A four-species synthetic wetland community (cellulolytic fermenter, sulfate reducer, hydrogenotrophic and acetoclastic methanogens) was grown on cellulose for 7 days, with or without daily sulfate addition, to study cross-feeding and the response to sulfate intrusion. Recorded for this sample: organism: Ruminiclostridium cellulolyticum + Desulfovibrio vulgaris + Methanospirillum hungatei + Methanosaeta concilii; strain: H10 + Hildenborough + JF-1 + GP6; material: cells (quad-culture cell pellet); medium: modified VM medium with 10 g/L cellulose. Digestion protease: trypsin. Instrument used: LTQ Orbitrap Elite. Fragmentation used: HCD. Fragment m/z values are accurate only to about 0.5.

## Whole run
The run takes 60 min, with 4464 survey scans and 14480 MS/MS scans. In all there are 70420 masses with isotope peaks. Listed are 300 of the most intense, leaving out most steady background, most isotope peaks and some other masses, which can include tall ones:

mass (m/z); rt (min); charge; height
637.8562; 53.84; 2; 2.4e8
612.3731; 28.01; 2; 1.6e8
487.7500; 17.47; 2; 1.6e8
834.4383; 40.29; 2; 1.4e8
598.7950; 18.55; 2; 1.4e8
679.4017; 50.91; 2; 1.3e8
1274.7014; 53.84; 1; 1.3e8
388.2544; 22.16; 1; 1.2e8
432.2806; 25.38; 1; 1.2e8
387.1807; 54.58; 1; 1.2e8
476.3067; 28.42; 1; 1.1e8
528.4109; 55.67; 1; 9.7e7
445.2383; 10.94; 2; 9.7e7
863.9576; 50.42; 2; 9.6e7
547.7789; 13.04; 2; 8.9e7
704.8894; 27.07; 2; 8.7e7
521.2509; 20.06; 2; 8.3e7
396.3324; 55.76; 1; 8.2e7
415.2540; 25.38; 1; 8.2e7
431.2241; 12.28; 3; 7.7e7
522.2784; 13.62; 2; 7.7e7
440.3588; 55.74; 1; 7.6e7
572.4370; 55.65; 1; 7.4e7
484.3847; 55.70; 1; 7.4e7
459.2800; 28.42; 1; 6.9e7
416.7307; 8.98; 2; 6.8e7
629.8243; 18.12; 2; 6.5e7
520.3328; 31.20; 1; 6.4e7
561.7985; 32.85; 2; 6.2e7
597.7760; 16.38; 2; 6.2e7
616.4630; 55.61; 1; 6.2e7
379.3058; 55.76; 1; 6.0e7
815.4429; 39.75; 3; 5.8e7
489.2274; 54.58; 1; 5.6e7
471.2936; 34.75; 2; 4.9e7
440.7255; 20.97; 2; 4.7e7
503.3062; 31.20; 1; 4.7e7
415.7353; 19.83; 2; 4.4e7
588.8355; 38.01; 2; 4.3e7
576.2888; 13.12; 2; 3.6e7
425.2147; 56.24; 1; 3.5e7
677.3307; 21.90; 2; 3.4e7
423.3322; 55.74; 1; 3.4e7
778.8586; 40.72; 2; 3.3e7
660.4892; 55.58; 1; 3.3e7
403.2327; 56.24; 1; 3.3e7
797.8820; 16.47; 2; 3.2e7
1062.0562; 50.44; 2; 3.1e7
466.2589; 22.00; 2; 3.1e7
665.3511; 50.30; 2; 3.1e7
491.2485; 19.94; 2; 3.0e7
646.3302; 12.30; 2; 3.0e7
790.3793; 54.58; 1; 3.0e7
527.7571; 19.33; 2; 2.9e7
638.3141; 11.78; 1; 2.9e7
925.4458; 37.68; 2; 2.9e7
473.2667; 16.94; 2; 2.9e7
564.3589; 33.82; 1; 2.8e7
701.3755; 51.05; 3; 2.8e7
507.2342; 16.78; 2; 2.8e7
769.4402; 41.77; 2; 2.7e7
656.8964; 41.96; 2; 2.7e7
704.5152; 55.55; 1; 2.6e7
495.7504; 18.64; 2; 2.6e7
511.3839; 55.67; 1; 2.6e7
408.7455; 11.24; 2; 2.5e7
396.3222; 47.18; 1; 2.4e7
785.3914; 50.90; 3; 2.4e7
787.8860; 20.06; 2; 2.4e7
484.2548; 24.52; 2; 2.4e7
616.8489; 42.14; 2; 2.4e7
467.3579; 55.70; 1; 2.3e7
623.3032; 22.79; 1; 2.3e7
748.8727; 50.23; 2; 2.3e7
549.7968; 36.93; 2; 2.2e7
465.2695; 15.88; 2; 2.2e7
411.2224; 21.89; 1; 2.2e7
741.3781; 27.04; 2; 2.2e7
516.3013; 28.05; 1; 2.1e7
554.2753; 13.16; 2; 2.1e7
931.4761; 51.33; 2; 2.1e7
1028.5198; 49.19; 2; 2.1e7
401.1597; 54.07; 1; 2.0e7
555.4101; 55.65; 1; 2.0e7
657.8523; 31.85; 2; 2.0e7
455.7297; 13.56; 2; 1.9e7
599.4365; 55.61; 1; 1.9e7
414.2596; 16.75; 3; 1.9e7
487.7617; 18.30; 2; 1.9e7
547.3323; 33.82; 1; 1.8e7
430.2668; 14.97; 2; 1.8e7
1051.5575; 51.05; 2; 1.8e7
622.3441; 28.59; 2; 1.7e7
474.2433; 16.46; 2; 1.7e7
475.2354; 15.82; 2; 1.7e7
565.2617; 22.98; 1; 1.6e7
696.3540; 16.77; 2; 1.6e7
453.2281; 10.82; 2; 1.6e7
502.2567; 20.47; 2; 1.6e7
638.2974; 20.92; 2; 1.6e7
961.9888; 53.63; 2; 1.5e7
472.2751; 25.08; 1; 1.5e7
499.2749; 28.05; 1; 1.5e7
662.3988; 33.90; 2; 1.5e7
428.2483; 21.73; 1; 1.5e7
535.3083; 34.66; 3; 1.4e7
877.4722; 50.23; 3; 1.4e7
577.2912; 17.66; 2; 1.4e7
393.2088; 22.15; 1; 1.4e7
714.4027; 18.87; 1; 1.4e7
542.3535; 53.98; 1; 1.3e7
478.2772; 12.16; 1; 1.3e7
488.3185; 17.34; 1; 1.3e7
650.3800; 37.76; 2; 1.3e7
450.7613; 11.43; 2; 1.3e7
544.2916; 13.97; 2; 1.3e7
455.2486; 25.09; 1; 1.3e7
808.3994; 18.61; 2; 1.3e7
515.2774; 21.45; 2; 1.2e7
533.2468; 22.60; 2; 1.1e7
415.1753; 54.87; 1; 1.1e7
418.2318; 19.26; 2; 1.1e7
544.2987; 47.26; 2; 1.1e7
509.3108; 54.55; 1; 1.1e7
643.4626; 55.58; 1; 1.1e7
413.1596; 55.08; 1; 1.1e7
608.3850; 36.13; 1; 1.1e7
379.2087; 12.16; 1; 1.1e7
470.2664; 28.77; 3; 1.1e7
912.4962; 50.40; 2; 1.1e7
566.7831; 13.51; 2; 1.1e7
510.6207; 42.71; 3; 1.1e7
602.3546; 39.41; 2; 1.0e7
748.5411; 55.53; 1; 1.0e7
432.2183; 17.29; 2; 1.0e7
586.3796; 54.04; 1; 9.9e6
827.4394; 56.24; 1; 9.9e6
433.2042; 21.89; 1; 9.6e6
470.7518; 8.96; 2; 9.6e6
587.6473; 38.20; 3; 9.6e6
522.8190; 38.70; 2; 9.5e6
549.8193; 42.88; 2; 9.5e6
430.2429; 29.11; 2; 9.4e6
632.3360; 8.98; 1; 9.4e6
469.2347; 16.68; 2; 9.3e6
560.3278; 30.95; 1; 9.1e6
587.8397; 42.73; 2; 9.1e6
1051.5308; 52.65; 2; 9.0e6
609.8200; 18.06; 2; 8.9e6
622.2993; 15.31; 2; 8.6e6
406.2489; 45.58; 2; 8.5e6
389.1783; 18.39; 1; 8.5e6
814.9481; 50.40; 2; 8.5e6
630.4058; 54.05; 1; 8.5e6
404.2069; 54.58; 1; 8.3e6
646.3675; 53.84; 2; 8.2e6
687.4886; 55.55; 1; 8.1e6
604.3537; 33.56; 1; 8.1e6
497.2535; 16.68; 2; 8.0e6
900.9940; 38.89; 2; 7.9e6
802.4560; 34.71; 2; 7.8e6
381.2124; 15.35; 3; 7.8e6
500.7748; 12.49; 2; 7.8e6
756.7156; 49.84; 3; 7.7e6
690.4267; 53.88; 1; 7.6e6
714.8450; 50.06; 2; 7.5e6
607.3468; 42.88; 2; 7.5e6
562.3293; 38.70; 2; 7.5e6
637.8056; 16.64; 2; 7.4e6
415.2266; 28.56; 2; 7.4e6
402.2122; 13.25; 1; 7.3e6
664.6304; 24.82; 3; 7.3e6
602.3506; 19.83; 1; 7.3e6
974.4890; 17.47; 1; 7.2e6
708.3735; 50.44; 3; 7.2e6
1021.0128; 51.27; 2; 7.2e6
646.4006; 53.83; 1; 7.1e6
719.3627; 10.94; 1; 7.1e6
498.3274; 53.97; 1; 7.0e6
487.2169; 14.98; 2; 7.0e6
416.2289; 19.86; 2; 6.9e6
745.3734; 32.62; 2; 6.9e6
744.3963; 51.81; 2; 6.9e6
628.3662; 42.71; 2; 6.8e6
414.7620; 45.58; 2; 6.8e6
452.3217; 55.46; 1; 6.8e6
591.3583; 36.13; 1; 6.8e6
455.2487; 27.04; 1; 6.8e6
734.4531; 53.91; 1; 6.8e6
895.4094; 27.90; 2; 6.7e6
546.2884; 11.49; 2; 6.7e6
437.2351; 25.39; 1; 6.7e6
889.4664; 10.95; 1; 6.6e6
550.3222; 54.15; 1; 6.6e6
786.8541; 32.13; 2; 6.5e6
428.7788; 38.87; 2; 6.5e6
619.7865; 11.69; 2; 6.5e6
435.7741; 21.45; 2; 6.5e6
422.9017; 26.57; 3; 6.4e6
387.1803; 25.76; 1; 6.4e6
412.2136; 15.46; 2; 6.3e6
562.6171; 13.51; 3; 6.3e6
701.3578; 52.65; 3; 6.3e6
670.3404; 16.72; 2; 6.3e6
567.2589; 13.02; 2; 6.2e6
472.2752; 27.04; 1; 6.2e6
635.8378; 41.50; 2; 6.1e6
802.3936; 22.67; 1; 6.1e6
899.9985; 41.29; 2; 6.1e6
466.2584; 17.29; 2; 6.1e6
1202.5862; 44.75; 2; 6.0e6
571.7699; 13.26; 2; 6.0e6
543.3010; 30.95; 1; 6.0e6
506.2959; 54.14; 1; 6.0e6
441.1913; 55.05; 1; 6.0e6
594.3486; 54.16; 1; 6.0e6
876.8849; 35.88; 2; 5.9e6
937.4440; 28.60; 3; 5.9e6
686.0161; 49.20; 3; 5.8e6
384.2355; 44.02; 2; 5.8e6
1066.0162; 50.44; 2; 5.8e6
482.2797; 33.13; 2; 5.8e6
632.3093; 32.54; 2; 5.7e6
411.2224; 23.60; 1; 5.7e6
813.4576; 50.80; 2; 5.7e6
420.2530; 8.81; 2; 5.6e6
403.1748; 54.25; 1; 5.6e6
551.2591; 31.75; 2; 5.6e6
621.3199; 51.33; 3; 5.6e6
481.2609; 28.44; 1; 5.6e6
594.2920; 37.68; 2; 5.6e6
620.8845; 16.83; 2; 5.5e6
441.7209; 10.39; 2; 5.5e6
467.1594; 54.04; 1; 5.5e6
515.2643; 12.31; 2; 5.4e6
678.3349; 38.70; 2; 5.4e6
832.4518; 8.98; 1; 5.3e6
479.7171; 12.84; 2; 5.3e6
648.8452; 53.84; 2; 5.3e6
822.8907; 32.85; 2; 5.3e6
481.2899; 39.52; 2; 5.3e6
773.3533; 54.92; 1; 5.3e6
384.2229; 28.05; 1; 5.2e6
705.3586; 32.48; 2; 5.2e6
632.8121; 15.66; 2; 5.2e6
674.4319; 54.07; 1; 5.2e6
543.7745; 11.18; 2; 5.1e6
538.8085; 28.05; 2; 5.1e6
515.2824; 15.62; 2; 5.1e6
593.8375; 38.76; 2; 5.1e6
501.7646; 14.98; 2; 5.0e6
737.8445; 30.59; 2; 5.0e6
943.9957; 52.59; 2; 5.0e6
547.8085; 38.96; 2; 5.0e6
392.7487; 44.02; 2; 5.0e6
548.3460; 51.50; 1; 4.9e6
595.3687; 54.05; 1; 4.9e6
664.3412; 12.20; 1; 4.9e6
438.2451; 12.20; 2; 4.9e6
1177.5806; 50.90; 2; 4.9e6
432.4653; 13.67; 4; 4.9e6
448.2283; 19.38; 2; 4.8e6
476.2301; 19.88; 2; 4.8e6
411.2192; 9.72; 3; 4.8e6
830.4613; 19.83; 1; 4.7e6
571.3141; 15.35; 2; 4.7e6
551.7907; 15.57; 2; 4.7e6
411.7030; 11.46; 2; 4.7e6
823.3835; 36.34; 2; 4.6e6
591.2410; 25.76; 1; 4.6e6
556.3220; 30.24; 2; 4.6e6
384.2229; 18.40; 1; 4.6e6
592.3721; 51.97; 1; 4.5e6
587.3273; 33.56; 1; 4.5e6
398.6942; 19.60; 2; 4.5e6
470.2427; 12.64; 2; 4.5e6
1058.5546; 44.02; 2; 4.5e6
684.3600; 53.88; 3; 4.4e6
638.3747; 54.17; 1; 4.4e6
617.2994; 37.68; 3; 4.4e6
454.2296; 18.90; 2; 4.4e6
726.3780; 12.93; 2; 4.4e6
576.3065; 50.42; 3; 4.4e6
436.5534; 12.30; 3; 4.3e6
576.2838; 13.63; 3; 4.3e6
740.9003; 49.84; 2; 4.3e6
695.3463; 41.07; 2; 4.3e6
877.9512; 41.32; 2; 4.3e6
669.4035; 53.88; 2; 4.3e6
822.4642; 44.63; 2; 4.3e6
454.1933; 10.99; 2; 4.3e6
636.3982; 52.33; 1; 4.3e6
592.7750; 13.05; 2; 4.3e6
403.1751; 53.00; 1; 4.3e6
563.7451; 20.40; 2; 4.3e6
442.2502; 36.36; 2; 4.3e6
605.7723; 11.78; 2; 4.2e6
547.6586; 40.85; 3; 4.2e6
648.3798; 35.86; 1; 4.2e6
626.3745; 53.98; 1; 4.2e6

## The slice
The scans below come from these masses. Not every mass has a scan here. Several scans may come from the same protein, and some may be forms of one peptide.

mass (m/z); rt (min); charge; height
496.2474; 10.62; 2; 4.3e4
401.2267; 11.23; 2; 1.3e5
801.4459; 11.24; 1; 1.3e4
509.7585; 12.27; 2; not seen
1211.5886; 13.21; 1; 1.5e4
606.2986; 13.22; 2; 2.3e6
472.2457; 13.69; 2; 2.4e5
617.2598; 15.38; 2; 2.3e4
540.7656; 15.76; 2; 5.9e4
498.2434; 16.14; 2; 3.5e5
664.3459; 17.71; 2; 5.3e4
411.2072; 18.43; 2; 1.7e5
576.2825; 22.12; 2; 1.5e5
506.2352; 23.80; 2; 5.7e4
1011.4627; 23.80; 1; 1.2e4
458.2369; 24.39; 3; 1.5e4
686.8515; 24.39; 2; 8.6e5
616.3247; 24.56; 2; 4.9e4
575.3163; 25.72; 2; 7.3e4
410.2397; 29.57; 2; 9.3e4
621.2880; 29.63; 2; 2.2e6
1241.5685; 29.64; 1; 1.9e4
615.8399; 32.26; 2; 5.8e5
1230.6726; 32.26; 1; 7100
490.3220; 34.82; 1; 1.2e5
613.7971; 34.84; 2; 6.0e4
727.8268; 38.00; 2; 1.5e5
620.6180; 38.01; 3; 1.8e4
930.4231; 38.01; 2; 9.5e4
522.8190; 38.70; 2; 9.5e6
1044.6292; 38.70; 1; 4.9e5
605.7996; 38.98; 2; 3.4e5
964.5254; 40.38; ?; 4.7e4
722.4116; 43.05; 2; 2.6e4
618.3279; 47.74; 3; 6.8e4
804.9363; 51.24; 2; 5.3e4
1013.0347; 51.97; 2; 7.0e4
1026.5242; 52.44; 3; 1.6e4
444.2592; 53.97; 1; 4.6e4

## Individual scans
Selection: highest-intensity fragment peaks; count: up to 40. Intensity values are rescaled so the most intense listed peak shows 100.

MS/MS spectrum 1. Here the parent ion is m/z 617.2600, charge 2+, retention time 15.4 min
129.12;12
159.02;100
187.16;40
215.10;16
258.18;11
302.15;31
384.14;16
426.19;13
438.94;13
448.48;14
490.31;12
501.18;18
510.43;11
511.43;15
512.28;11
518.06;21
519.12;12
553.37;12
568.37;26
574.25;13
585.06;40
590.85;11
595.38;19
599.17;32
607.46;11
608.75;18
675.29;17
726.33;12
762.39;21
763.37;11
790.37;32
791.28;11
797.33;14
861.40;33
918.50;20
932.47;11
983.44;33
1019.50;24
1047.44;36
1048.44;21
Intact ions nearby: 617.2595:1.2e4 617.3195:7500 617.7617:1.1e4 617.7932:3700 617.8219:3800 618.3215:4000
Marked peaks:
y1-18 129.12
a2 159.02
b2 187.16
b3 302.15
b5-18 426.19
y4 512.28
y5 675.29
y6 790.37
y6 13C 791.28
y7 861.40
y8 932.47
y9 1047.44
y9 13C 1048.44
Match: SVDAADYAM(+15.99)M(+15.99)K, near certain, 99%

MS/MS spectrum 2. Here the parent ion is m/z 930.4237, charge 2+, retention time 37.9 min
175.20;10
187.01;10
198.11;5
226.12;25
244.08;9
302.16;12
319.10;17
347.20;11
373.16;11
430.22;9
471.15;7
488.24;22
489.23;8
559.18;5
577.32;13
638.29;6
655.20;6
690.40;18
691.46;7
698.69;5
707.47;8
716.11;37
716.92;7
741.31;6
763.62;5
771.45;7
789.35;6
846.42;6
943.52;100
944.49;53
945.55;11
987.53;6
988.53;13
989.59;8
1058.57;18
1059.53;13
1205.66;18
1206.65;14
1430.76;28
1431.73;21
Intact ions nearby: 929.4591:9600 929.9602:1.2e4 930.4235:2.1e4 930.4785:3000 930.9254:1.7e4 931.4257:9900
Marked peaks:
y1 175.20
b2 187.01
b3 302.16
y3 347.20
b4 430.22
y5-18 559.18
y5 577.32
b6-17 638.29
b6 655.20
y6 690.40
y6 13C 691.46
y13^2 716.11
y7-18 771.45
y7 789.35
y8 846.42
y9 943.52
y9 13C 944.49
y10 1058.57
y10 13C 1059.53
y11 1205.66
y11 13C 1206.65
y13 1430.76
y13 13C 1431.73
Match: ADDQPQFDPGVLTEGDR, near certain, 99%

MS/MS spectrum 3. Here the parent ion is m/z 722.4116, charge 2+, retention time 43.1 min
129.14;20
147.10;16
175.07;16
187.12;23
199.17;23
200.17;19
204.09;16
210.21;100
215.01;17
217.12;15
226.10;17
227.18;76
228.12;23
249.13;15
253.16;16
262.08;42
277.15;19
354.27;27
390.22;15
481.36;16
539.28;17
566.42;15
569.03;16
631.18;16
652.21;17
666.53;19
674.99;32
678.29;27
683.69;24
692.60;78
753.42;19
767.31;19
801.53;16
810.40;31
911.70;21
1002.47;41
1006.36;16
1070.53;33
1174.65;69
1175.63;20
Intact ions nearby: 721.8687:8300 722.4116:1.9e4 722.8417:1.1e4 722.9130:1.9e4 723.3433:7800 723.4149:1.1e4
Marked peaks: none made
Match: unidentified

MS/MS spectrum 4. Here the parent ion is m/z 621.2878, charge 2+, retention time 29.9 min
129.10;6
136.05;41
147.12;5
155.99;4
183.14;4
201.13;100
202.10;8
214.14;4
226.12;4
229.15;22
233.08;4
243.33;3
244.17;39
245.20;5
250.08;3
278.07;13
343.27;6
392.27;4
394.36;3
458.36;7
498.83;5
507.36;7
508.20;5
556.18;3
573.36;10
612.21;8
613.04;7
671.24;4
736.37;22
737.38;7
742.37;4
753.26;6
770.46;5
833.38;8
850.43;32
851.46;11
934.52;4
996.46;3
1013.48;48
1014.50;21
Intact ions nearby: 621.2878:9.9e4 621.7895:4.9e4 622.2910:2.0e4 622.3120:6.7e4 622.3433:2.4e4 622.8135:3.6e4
Marked peaks:
y1-18 129.10
imm. Y 136.05
y1 147.12
a2 201.13
y2-18 226.12
b2 229.15
y2 244.17
y5-18^2 278.07
y3 343.27
b3 392.27
y4 458.36
y8^2 507.36
y5 573.36
y6 736.37
y6 13C 737.38
y7-17 833.38
y7 850.43
y7 13C 851.46
y8-17 996.46
y8 1013.48
y8 13C 1014.50
Match: DIYNYDDVPK, near certain, 99%

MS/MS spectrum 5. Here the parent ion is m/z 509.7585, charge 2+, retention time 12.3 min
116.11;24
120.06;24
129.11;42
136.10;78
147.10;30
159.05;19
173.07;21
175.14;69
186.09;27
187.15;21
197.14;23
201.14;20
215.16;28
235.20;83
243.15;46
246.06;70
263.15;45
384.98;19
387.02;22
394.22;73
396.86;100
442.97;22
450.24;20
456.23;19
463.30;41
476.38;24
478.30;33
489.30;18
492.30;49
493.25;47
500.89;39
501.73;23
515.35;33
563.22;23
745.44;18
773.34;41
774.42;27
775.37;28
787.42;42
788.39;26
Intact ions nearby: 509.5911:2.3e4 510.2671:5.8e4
Marked peaks: none made
Match: no reliable match

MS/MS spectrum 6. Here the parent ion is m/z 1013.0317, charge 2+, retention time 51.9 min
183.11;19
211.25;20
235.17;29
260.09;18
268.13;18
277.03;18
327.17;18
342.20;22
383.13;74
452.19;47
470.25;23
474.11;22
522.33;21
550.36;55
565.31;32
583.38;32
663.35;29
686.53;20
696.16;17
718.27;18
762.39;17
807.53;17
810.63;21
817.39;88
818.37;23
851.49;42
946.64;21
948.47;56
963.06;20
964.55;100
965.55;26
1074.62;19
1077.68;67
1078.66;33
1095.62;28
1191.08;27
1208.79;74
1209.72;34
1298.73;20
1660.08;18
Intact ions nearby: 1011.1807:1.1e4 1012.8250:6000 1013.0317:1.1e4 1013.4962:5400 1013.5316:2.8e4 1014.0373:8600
Marked peaks:
a2 183.11
b2 211.25
y2 235.17
a5 522.33
b5 or y5 550.36
b6 663.35
y8 817.39
y8 13C 818.37
b9-18 946.64
y9 948.47
b9 964.55
b9 13C 965.55
b10 1077.68
b10 13C 1078.66
b11 1208.79
b11 13C 1209.72
Match: IPPQNITTVIMPLGDSITD, very likely, 90%

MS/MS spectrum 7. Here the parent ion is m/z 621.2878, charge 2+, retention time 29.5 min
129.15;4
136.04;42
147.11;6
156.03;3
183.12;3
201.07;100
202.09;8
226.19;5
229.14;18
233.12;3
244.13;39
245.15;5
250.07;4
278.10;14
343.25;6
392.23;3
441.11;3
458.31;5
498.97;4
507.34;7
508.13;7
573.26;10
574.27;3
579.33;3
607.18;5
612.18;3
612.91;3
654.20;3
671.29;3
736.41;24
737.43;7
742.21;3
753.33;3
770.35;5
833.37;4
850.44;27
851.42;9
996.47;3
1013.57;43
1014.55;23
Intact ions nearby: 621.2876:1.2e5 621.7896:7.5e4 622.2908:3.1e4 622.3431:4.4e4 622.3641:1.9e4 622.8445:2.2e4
Same precursor as scan 4 and at about the same time. The peaks in common include that scan's y2, y3, y4, y5, y6, y7, y8 and y8^2.
Marked peaks:
y1-18 129.15
imm. Y 136.04
y1 147.11
a2 201.07
y2-18 226.19
b2 229.14
y2 244.13
y5-18^2 278.10
y3 343.25
b3 392.23
y4 458.31
y8^2 507.34
y5 573.26
y5 13C 574.27
y6 736.41
y6 13C 737.43
y7-17 833.37
y7 850.44
y7 13C 851.42
y8-17 996.47
y8 1013.57
y8 13C 1014.55
Match: DIYNYDDVPK, near certain, 99%

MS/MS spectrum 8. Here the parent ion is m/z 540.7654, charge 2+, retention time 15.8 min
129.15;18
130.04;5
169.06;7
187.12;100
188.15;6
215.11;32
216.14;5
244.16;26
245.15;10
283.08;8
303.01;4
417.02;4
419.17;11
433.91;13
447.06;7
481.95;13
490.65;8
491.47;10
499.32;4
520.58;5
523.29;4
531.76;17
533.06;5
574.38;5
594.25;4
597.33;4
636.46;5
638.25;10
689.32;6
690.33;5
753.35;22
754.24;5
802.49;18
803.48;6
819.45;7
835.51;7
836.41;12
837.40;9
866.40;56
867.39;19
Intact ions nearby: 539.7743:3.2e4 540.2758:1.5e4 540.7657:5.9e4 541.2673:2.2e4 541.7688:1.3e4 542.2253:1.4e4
Marked peaks:
y1-18 129.15
a2 187.12
b2 215.11
y8^2 433.91
precursor-18^2 531.76
y6 638.25
y7 753.35
y7 13C 754.24
y8 866.40
y8 13C 867.39
Match: TILDM(+15.99)SGAEK, very likely, 85%

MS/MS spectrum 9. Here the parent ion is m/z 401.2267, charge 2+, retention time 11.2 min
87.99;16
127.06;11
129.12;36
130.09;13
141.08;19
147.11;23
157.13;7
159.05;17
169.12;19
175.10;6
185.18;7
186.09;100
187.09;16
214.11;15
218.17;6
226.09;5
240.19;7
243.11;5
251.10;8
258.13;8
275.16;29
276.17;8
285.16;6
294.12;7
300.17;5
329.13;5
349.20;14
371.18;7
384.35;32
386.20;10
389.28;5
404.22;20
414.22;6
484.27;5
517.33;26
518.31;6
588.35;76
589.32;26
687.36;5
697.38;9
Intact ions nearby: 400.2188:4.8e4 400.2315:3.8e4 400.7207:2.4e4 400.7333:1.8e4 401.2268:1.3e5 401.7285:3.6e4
Marked peaks:
y1-18 129.12
y1 147.11
a2 186.09
b2 214.11
y2 218.17
y3-17 258.13
y3 275.16
b3 285.16
y4-18 386.20
y4 404.22
y5 517.33
y5 13C 518.31
y6 588.35
y6 13C 589.32
y7 687.36
Match: NVALEGAK, near certain, 99%

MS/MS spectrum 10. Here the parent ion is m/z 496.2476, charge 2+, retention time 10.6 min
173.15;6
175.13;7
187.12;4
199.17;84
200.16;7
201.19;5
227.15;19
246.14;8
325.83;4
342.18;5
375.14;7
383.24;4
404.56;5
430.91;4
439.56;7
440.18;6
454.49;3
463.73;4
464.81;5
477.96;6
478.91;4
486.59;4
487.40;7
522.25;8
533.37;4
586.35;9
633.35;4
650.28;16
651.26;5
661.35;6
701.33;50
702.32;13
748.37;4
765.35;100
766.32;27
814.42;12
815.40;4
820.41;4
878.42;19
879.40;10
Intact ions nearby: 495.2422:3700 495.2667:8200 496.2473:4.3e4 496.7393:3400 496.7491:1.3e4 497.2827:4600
Marked peaks:
y1 175.13
a2 199.17
b2 227.15
y2 246.14
y5^2 325.83
b3 342.18
y3 375.14
y6^2 383.24
precursor-18^2 487.40
y4 522.25
y5-17 633.35
y5 650.28
y5 13C 651.26
y6-17 748.37
y6 765.35
y6 13C 766.32
y7 878.42
y7 13C 879.40
Match: IIDQM(+15.99)EAR, near certain, 99%

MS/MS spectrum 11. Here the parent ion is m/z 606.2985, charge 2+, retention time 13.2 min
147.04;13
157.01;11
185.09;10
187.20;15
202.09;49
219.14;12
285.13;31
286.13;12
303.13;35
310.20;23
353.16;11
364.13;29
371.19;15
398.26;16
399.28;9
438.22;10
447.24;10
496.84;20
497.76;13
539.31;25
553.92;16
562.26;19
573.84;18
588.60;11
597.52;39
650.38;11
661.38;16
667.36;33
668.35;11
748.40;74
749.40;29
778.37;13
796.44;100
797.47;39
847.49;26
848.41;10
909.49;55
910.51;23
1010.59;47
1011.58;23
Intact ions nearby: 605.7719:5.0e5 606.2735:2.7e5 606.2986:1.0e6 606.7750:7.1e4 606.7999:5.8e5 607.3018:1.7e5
Marked peaks:
y1 147.04
b2-17 185.09
b2 202.09
b3-18 285.13
b3 303.13
y2 310.20
b4-18 398.26
y3 438.22
y4 539.31
y9-18^2 553.92
precursor-18^2 597.52
y5-17 650.38
y5 667.36
y5 13C 668.35
y6-18 778.37
y6 796.44
y6 13C 797.47
y7 909.49
y7 13C 910.51
y8 1010.59
y8 13C 1011.58
Match: SNTLEQTQYK, near certain, 99%

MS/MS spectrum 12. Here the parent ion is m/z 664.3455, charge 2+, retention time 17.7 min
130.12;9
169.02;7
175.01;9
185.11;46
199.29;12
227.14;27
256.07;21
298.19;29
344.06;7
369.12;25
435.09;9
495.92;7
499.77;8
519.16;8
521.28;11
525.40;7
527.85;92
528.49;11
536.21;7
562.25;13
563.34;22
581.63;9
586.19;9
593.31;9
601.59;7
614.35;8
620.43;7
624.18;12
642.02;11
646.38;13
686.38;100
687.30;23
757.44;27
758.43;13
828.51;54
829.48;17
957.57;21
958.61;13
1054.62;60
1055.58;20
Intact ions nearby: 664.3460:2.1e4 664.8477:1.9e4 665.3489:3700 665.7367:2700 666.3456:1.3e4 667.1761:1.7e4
Marked peaks:
y1 or a2 175.01
b2-18 185.11
b3-18 256.07
y10^2 527.85
y11^2 563.34
y6 686.38
y6 13C 687.30
y7 757.44
y7 13C 758.43
y8 828.51
y8 13C 829.48
y9 957.57
y9 13C 958.61
y10 1054.62
y10 13C 1055.58
Match: TTAPEAAPVESVR, near certain, 99%

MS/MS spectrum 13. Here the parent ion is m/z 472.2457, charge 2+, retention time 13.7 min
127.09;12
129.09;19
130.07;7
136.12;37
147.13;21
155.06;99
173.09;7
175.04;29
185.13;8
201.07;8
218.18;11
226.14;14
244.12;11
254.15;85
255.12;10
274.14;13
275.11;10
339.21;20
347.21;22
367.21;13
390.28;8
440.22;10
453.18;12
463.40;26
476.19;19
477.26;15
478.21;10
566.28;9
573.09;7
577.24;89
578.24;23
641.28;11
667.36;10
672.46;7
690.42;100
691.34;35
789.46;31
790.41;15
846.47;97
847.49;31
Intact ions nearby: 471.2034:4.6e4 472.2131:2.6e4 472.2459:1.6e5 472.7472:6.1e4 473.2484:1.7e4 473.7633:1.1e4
Compared with scan 2, the neutral mass is about 916.36 Da lighter. Shared peaks include that scan's y1, y3, y5, y6, y7 and y8.
Marked peaks:
a2 127.09
b2 155.06
y1 175.04
a3 226.14
b3 254.15
a4 339.21
y3 347.21
b4 367.21
precursor-18^2 463.40
y4 476.19
y5 577.24
y5 13C 578.24
y6-18 672.46
y6 690.42
y6 13C 691.34
y7 789.46
y7 13C 790.41
y8 846.47
y8 13C 847.49
Match: PGVLTEGDR, near certain, 99%

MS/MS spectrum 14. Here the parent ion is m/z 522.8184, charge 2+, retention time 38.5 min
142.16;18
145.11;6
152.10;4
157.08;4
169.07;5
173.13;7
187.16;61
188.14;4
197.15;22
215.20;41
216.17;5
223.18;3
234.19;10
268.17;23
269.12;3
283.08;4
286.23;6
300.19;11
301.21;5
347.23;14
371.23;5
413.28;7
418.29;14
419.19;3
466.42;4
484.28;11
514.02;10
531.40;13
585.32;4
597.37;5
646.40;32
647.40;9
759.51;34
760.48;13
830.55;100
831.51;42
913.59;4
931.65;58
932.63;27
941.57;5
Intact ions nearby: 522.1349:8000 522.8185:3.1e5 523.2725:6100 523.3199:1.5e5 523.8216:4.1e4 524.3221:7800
Marked peaks:
a2 187.16
b2-18 197.15
b2 215.20
y2 234.19
b3-18 268.17
b3 286.23
y3 347.23
y4 418.29
y4 13C 419.19
y9^2 466.42
precursor-18^2 514.02
y5 531.40
y6 646.40
y6 13C 647.40
y7 759.51
y7 13C 760.48
y8 830.55
y8 13C 831.51
y9-18 913.59
y9 931.65
y9 13C 932.63
Match: ITALDLALSK, near certain, 99%

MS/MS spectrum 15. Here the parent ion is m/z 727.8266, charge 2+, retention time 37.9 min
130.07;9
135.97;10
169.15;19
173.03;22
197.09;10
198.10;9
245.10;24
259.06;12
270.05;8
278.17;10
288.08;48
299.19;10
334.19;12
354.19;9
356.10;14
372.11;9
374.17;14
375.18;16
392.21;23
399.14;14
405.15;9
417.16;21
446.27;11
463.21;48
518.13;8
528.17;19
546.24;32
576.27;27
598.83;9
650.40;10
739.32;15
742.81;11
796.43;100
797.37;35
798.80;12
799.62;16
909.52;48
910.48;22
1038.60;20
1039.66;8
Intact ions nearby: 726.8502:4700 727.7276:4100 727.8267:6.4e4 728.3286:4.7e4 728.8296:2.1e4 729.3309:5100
Marked peaks:
y1-17 130.07
imm. Y 135.97
b2 173.03
b3-18 270.05
y2 278.17
b3 288.08
y3-18 374.17
y3-17 375.18
y3 392.21
b4-18 399.14
b4 417.16
y4 463.21
a5 518.13
b5-18 528.17
b5 546.24
y5 576.27
y6 739.32
y7 796.43
y7 13C 797.37
y8 909.52
y8 13C 910.48
y9 1038.60
y9 13C 1039.66
Match: DGDEEIGYIANMK, near certain, 99%

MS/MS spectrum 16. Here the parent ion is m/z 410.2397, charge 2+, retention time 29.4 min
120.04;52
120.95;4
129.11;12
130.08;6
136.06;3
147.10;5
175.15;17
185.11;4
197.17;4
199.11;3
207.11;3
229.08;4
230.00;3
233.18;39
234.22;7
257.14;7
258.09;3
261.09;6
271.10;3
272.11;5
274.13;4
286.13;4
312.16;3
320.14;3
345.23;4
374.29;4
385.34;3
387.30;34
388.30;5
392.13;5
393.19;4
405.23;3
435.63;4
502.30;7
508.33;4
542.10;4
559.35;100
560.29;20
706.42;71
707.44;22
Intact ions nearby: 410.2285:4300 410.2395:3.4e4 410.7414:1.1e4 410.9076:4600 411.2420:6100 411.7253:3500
Marked peaks:
imm. F 120.04
y1 175.15
a2 233.18
y2-17 257.14
b2 261.09
y2 274.13
y3 387.30
y3 13C 388.30
a4 405.23
y4 502.30
y5 559.35
y5 13C 560.29
y6 706.42
y6 13C 707.44
Match: IFGDIVR, near certain, 99%

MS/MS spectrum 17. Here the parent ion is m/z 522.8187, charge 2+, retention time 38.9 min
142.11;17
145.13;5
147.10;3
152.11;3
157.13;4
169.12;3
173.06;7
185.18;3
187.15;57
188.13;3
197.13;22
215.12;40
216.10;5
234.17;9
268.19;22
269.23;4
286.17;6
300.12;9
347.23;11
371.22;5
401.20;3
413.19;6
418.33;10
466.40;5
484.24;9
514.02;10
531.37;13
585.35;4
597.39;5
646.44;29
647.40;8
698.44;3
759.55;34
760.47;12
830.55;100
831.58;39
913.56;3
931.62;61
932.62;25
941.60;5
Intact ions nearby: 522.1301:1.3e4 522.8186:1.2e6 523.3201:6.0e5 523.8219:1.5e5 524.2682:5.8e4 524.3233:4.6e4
The same precursor as scan 14 and at about the same time. The peaks in common include that scan's y3, y4, y5, y6, y7, y8, y9 and y9^2.
Marked peaks:
y1 147.10
a2 187.15
b2-18 197.13
b2 215.12
y2 234.17
b3-18 268.19
b3 286.17
y3 347.23
y4-17 401.20
y4 418.33
y9^2 466.40
precursor-18^2 514.02
y5 531.37
y6 646.44
y6 13C 647.40
b7 698.44
y7 759.55
y7 13C 760.47
y8 830.55
y8 13C 831.58
y9-18 913.56
y9 931.62
y9 13C 932.62
Match: ITALDLALSK, near certain, 99%

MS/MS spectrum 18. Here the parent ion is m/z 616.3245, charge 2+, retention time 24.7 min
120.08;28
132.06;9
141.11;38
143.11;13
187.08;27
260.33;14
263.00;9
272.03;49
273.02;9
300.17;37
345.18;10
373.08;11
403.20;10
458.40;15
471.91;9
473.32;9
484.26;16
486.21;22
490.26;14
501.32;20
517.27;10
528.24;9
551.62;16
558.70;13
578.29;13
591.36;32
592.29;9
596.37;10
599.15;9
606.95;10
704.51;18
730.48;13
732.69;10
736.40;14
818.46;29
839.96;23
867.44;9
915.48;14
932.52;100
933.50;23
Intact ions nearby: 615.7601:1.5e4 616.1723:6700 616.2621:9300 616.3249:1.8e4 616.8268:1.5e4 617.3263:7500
Marked peaks:
a2 272.03
b2 300.17
y4 403.20
y5 490.26
b4 528.24
y6 591.36
y6 13C 592.29
y7 704.51
y8 818.46
y9-17 915.48
y9 932.52
y9 13C 933.50
Match: LWNNITSAGQK, near certain, 99%

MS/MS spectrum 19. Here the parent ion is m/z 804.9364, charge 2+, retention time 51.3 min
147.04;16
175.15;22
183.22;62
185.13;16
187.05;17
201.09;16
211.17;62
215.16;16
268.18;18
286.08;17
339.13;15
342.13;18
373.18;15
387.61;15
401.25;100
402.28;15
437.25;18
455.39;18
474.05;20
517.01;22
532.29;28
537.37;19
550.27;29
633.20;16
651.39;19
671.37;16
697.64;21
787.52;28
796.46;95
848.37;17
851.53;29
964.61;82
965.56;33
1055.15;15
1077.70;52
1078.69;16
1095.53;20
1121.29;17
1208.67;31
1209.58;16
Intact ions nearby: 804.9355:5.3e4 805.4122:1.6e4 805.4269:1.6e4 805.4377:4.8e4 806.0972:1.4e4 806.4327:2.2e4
Compared with scan 6, the neutral mass is about 416.19 Da lighter. Shared peaks include scan 6's b2, b9, b10 and b11. Shifted by that mass: scan 6's y8 to 401.25 (y4 here).
Marked peaks:
a2 183.22
b2 211.17
y3-18 286.08
y4 401.25
y4 13C 402.28
y5 or b5-18 532.29
b5 550.27
b9 964.61
b9 13C 965.56
b10 1077.70
b10 13C 1078.69
b11 1208.67
b11 13C 1209.58
Match: IPPQNITTVIMPLGD, very likely, 85%

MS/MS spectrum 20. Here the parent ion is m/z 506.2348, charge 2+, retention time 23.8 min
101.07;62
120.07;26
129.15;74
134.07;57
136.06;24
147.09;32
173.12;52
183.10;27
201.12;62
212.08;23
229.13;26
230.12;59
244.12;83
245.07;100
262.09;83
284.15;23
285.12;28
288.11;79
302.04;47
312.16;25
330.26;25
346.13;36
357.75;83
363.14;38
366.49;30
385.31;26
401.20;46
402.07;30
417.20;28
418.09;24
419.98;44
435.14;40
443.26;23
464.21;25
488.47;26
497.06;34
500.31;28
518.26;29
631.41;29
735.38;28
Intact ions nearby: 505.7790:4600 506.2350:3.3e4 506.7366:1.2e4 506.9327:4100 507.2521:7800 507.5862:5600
Marked peaks:
imm. F 120.07
y1 134.07
a2 173.12
b2-18 183.10
b2 201.12
y2 262.09
a3 302.04
b3-18 312.16
b3 330.26
y3 363.14
b4 401.20
y4 464.21
precursor-18^2 497.06
Match: ISEAFTTQD, near certain, 99%

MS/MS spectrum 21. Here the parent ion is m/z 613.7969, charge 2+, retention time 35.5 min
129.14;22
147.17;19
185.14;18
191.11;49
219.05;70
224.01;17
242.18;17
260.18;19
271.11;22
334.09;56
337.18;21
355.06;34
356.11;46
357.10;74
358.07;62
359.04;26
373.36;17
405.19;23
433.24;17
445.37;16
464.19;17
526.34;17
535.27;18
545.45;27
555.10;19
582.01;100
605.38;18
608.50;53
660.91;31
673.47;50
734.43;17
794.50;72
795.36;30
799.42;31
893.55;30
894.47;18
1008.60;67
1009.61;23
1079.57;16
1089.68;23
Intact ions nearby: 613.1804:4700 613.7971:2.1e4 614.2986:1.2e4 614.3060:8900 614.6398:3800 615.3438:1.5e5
Marked peaks:
y1-18 129.14
y1 147.17
a2 191.11
b2 219.05
y2-18 242.18
y2 260.18
b3 334.09
a4 405.19
b4 433.24
y4 445.37
y5 608.50
y6 794.50
y6 13C 795.36
y7 893.55
y7 13C 894.47
y8 1008.60
y8 13C 1009.61
y9 1079.57
Match: M(+15.99)ADVWYNAIK, near certain, 99%

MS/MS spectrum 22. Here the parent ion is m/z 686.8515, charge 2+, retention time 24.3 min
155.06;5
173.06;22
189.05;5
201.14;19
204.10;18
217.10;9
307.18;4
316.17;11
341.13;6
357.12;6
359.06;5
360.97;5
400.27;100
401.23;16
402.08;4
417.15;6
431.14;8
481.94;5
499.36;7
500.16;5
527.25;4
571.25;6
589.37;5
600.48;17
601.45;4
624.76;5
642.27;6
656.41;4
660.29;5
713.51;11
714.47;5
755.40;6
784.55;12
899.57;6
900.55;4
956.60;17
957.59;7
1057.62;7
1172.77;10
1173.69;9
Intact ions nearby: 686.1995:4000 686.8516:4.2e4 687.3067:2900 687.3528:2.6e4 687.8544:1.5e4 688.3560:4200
Marked peaks:
a2 173.06
b2 201.14
y2 204.10
b3 316.17
y4 400.27
y4 13C 401.23
b4 417.15
y5 499.36
b6-18 571.25
b6 589.37
y6 600.48
y6 13C 601.45
b7-18 642.27
b7 660.29
y7 713.51
y7 13C 714.47
b8-18 755.40
y8 784.55
y9 899.57
y9 13C 900.55
y10 956.60
y10 13C 957.59
y11 1057.62
y12 1172.77
y12 13C 1173.69
Match: AEDTGDAITVPVGK, near certain, 99%

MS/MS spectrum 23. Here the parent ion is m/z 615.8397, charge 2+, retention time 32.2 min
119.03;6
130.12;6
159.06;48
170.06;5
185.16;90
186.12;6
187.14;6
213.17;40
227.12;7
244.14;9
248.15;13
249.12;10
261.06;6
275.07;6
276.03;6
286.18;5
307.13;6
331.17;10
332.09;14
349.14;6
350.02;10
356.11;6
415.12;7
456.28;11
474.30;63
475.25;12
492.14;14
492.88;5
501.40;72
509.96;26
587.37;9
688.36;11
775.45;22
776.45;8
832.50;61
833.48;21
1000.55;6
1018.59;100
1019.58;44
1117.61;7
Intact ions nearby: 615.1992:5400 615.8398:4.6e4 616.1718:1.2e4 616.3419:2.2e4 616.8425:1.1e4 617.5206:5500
Marked peaks:
y1-17 130.12
imm. W 159.06
a2 185.16
b2 213.17
y2 248.15
b4 456.28
y4 474.30
y4 13C 475.25
y9^2 509.96
y5 587.37
y6 688.36
y7 775.45
y7 13C 776.45
y8 832.50
y8 13C 833.48
y9-18 1000.55
y9 1018.59
y9 13C 1019.58
y10 1117.61
Match: IVWGSTLPETK, near certain, 99%

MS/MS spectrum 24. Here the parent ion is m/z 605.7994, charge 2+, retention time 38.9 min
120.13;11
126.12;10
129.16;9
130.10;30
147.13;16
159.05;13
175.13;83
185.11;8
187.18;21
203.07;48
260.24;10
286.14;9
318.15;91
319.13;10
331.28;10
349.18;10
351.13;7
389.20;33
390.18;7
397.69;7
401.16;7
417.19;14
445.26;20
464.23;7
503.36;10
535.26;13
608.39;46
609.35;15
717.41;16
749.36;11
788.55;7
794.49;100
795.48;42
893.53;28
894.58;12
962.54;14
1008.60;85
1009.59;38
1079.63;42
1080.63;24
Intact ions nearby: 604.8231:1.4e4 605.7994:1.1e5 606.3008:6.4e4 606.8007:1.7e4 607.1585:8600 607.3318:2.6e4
Relative to scan 21, the neutral mass is about 16.00 Da lighter. The peaks in common include scan 21's y1, y2, y4, y5, y6, y7, y8 and y9. Shifted by that mass: that scan's b2 to 203.07, b3 to 318.15, b4 to 417.19.
Marked peaks:
y1-18 129.16
y1-17 130.10
y1 147.13
imm. W 159.05
a2 175.13
b2-18 185.11
b2 203.07
y2 260.24
b3 318.15
y3 331.28
a4 389.20
y6^2 397.69
b4 417.19
y4 445.26
y5 608.39
y5 13C 609.35
y6 794.49
y6 13C 795.48
y7 893.53
y7 13C 894.58
y8 1008.60
y8 13C 1009.59
y9 1079.63
y9 13C 1080.63
Match: MADVWYNAIK, near certain, 99%

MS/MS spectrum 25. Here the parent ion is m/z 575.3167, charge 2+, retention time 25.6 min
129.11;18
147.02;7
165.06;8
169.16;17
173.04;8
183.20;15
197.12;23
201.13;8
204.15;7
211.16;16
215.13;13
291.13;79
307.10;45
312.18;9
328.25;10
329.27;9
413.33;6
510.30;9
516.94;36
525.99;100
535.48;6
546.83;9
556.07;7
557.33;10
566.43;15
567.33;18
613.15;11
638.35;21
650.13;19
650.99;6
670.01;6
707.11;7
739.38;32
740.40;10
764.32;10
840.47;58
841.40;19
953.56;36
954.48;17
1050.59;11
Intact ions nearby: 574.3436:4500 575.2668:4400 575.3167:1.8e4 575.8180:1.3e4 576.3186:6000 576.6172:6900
Marked peaks:
a2 169.16
b2 197.12
y10-18^2 516.94
y10^2 525.99
precursor-18^2 566.43
y5 567.33
y6 638.35
y7 739.38
y7 13C 740.40
y8 840.47
y8 13C 841.40
y9 953.56
y9 13C 954.48
y10 1050.59
Match: VPLTTASFGTR, near certain, 99%

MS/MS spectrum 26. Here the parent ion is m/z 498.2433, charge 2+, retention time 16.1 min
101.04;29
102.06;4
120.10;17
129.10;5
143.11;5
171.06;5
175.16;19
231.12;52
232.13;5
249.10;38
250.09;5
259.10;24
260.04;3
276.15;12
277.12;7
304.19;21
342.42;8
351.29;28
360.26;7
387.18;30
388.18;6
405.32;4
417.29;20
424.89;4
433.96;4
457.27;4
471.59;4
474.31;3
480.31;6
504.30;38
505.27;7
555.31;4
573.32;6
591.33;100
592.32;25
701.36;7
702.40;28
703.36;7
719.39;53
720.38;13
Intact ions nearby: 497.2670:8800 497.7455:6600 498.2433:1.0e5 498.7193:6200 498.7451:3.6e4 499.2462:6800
Marked peaks:
imm. F 120.10
y1 175.16
a2 249.10
b2-18 259.10
b2 277.12
y2 304.19
y6-18^2 351.29
y6^2 360.26
b3-18 387.18
b3 405.32
y3 417.29
b4-18 474.31
y4 504.30
y4 13C 505.27
y5-18 573.32
y5 591.33
y5 13C 592.32
y6-18 701.36
y6-17 702.40
y6-17 13C 703.36
y6 719.39
y6 13C 720.38
Match: EFQSSLER, near certain, 99%

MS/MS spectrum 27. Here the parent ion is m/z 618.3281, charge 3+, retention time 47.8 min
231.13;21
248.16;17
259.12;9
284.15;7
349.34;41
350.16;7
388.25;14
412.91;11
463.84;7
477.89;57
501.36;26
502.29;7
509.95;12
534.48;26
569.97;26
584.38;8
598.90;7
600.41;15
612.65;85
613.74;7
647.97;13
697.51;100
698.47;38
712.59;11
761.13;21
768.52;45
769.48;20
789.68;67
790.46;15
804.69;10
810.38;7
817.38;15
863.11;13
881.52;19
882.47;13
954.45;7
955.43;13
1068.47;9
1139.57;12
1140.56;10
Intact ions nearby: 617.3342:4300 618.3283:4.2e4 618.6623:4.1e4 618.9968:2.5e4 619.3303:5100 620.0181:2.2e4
Marked peaks:
a2 248.16
b2-17 259.12
y6^2 349.34
y3 388.25
b8-18^2 477.89
y4 501.36
y4 13C 502.29
y9^2 509.95
b9-18^2 534.48
b10-18^2 or y15-18^3 569.97
y5 600.41
precursor-18^3 612.65
y11^2 647.97
y6 697.51
y6 13C 698.47
y12^2 712.59
y13^2 761.13
y7 768.52
y7 13C 769.48
y14^2 789.68
b7-18 817.38
y15^2 863.11
y8 881.52
y8 13C 882.47
b8-18 954.45
b8-17 955.43
b9-17 1068.47
b10-17 1139.57
b10-17 13C 1140.56
Match: QFGPEFEHLAPVLVNR, near certain, 99%

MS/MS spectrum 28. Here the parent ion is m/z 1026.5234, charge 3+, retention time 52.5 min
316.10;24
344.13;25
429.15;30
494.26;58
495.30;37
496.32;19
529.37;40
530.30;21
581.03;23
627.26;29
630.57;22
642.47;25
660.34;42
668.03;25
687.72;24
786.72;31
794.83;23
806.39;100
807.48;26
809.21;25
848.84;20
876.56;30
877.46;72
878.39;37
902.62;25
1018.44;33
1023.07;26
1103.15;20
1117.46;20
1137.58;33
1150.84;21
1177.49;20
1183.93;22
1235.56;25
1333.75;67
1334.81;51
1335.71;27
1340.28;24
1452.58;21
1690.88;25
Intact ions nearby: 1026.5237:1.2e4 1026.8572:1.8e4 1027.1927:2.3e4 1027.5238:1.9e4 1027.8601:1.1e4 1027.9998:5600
Marked peaks:
y4 494.26
b7 660.34
y7 806.39
y7 13C 807.48
y8 877.46
y8 13C 878.39
y16^2 902.62
y10 1137.58
y12 1333.75
y12 13C 1334.81
y15 1690.88
Match: GAM(+15.99)ATVLGPDMLTIVEEPVFIAPSQPYSK, very likely, 85%

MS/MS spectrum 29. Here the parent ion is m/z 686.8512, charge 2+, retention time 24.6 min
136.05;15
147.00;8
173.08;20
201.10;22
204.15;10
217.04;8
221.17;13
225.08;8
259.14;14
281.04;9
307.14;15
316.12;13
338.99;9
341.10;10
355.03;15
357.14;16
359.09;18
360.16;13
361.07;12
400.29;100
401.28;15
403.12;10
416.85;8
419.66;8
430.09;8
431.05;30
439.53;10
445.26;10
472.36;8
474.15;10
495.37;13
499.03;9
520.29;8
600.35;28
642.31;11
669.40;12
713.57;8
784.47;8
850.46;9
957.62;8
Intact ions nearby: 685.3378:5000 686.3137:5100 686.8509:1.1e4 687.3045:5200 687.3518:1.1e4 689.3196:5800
The same precursor as scan 22 and at about the same time. The peaks in common include scan 22's b2, b3, y2, y4, y6, y7 and y8.
Marked peaks:
y1 147.00
a2 173.08
b2 201.10
y2 204.15
b3 316.12
y7^2 357.14
y4 400.29
y4 13C 401.28
b5 474.15
y6 600.35
b7-18 or y13-18^2 642.31
y7 713.57
y8 784.47
Match: AEDTGDAITVPVGK, near certain, 99%

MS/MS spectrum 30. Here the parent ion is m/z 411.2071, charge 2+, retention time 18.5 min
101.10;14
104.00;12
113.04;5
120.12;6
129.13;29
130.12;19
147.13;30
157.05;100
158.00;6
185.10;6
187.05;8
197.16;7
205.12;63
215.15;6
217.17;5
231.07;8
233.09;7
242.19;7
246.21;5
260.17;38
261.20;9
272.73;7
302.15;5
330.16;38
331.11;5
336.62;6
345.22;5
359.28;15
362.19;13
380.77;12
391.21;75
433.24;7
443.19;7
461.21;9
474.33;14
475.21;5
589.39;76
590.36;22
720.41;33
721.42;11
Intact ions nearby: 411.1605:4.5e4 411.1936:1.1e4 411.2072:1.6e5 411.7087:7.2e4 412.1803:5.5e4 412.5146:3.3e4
Marked peaks:
imm. M 104.00
y1-18 129.13
y1 147.13
a2 205.12
b2-18 215.15
b2 233.09
y2-18 242.19
y2 260.17
b3-18 330.16
y3 359.28
y4 474.33
y4 13C 475.21
y5 589.39
y5 13C 590.36
y6 720.41
y6 13C 721.42
Match: TMDDVLK, near certain, 99%

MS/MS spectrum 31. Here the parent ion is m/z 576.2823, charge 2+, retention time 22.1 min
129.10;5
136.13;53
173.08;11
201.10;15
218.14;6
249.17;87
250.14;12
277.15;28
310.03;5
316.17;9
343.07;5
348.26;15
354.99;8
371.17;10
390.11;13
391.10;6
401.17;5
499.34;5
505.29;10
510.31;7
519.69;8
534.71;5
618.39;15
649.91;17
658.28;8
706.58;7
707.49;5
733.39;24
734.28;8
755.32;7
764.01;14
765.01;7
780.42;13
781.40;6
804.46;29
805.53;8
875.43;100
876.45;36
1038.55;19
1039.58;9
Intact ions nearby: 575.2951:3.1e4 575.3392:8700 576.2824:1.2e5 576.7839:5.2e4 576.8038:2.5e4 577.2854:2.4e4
Marked peaks:
y1-18 129.10
imm. Y 136.13
y2-17 201.10
y2 218.14
a2 249.17
b2 277.15
y3-17 316.17
b3 348.26
y4 390.11
b4-18 401.17
y5 505.29
y10^2 519.69
y6 618.39
y7 733.39
y7 13C 734.28
y8 804.46
y8 13C 805.53
y9 875.43
y9 13C 876.45
y10 1038.55
y10 13C 1039.58
Match: LYAADLDGDAK, near certain, 99%

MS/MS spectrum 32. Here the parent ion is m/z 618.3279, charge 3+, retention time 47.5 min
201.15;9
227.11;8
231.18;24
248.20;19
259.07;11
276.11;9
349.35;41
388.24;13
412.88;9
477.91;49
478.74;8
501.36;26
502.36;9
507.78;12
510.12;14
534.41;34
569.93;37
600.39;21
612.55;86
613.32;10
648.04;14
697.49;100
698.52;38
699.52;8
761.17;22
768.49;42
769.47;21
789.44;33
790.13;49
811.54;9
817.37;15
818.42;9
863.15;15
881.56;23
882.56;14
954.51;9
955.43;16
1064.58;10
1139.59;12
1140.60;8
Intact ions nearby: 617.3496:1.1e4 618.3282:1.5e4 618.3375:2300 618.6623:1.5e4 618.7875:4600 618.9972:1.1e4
The same precursor as scan 27 and at about the same time. Shared peaks include scan 27's y6^2, y7, y8, y9^2, y11^2, y13^2, y14^2 and y15^2.
Marked peaks:
a2 248.20
b2-17 259.07
b2 276.11
y6^2 349.35
y3 388.24
b8-18^2 477.91
y4 501.36
y4 13C 502.36
y13^3 507.78
y9^2 510.12
b9-18^2 534.41
b10-18^2 or y15-18^3 569.93
y5 600.39
precursor-18^3 612.55
y11^2 648.04
y6 697.49
y6 13C 698.52
y13^2 761.17
y7 768.49
y7 13C 769.47
y14^2 789.44
b7-18 817.37
b7-18 13C 818.42
y15^2 863.15
y8 881.56
y8 13C 882.56
b8-17 955.43
Match: QFGPEFEHLAPVLVNR, near certain, 99%

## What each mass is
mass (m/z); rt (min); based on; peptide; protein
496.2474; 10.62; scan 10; IIDQM(+15.99)EAR; Cell divisionFtsK/SpoIIIE (B8I758)
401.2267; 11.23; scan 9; NVALEGAK; Cell divisionFtsK/SpoIIIE (B8I758)
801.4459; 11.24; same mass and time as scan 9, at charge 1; NVALEGAK; Cell divisionFtsK/SpoIIIE (B8I758)
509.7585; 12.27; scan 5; unlabelled; -
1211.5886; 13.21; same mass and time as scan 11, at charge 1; SNTLEQTQYK; Pyruvate carboxyltransferase (B8I486)
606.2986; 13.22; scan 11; SNTLEQTQYK; Pyruvate carboxyltransferase (B8I486)
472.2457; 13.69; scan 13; PGVLTEGDR; Glycoside hydrolase family 43 (B8I9B3)
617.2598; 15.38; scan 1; SVDAADYAM(+15.99)M(+15.99)K; cellulase (B8I0L2)
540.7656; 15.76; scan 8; TILDM(+15.99)SGAEK; Cell divisionFtsK/SpoIIIE (B8I758)
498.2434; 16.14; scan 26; EFQSSLER; Beta sliding clamp (B8I3R3)
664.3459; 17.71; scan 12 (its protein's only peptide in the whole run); TTAPEAAPVESVR; Heterodisulfide reductase, iron-sulfur-binding subunit, putative (Q72DT0) (rests on one peptide)
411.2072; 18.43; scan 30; TMDDVLK; Extracellular solute-binding protein family 1 (B8I0N3)
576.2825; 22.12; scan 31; LYAADLDGDAK; cellulase (B8I5J2)
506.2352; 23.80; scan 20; ISEAFTTQD; Extracellular solute-binding protein family 1 (B8I0N3)
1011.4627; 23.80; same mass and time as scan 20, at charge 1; ISEAFTTQD; Extracellular solute-binding protein family 1 (B8I0N3)
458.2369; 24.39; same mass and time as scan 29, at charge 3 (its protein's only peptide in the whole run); AEDTGDAITVPVGK; atpD (rests on one peptide)
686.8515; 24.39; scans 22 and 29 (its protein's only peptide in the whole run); AEDTGDAITVPVGK; atpD (rests on one peptide)
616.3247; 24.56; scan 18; LWNNITSAGQK; cellulase (B8I5J2)
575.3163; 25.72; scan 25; VPLTTASFGTR; cellulase (B8I0L2)
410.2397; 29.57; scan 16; IFGDIVR; Beta sliding clamp (B8I3R3)
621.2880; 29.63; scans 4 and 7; DIYNYDDVPK; Pyruvate carboxyltransferase (B8I486)
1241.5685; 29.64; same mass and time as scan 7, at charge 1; DIYNYDDVPK; Pyruvate carboxyltransferase (B8I486)
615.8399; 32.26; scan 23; IVWGSTLPETK; Extracellular solute-binding protein family 1 (B8I0N3)
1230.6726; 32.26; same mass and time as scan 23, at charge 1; IVWGSTLPETK; Extracellular solute-binding protein family 1 (B8I0N3)
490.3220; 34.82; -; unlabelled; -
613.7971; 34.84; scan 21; M(+15.99)ADVWYNAIK; cellulase (B8I5J2)
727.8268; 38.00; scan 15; DGDEEIGYIANMK; Glycoside hydrolase family 43 (B8I9B3)
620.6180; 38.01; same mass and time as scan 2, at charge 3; ADDQPQFDPGVLTEGDR; Glycoside hydrolase family 43 (B8I9B3)
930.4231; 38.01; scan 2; ADDQPQFDPGVLTEGDR; Glycoside hydrolase family 43 (B8I9B3)
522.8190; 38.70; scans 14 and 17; ITALDLALSK; cellulase (B8I5J2)
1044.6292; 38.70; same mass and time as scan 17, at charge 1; ITALDLALSK; cellulase (B8I5J2)
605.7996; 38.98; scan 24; MADVWYNAIK; cellulase (B8I5J2)
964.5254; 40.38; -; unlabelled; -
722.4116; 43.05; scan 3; unlabelled; -
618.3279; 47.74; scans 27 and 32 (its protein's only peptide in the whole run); QFGPEFEHLAPVLVNR; Xylose isomerase domain protein TIM barrel (B8I3D0) (rests on one peptide)
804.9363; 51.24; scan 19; IPPQNITTVIMPLGD; cellulase (B8I5J2)
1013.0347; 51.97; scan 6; IPPQNITTVIMPLGDSITD; cellulase (B8I5J2)
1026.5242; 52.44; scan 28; GAM(+15.99)ATVLGPDMLTIVEEPVFIAPSQPYSK; Glycoside hydrolase family 43 (B8I9B3)
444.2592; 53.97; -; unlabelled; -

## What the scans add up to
- Scans 1 and 25: 2 peptides of cellulase (Ccel_1231, B8I0L2). These scans cover residues 192-202 and 467-477 of its 524 residues.
- Scans 2, 13, 15 and 28: 4 peptides of Glycoside hydrolase family 43 (Ccel_1011, B8I9B3). These scans cover residues 137-153, 170-198 and 373-385 of its 471 residues.
- Scans 4, 7 and 11: 2 peptides of Pyruvate carboxyltransferase (Ccel_2177, B8I486). These scans cover residues 8-17 and 31-40 of its 457 residues.
- Scans 6, 14, 17, 18, 19, 21, 24 and 31: 6 peptides of cellulase (Ccel_2395, B8I5J2). These scans cover residues 77-97, 110-128, 140-150 and 297-306 of its 311 residues.
- Scans 8, 9 and 10: 3 peptides of Cell divisionFtsK/SpoIIIE (Ccel_0601, B8I758). These scans cover residues 378-385, 685-694 and 797-804 of its 838 residues.
- Scans 16 and 26: 2 peptides of Beta sliding clamp (Ccel_0002, B8I3R3). These scans cover residues 72-78 and 260-267 of its 366 residues.
- Scans 20, 23 and 30: 3 peptides of Extracellular solute-binding protein family 1 (Ccel_1252, B8I0N3). These scans cover residues 219-234 and 281-291 of its 571 residues.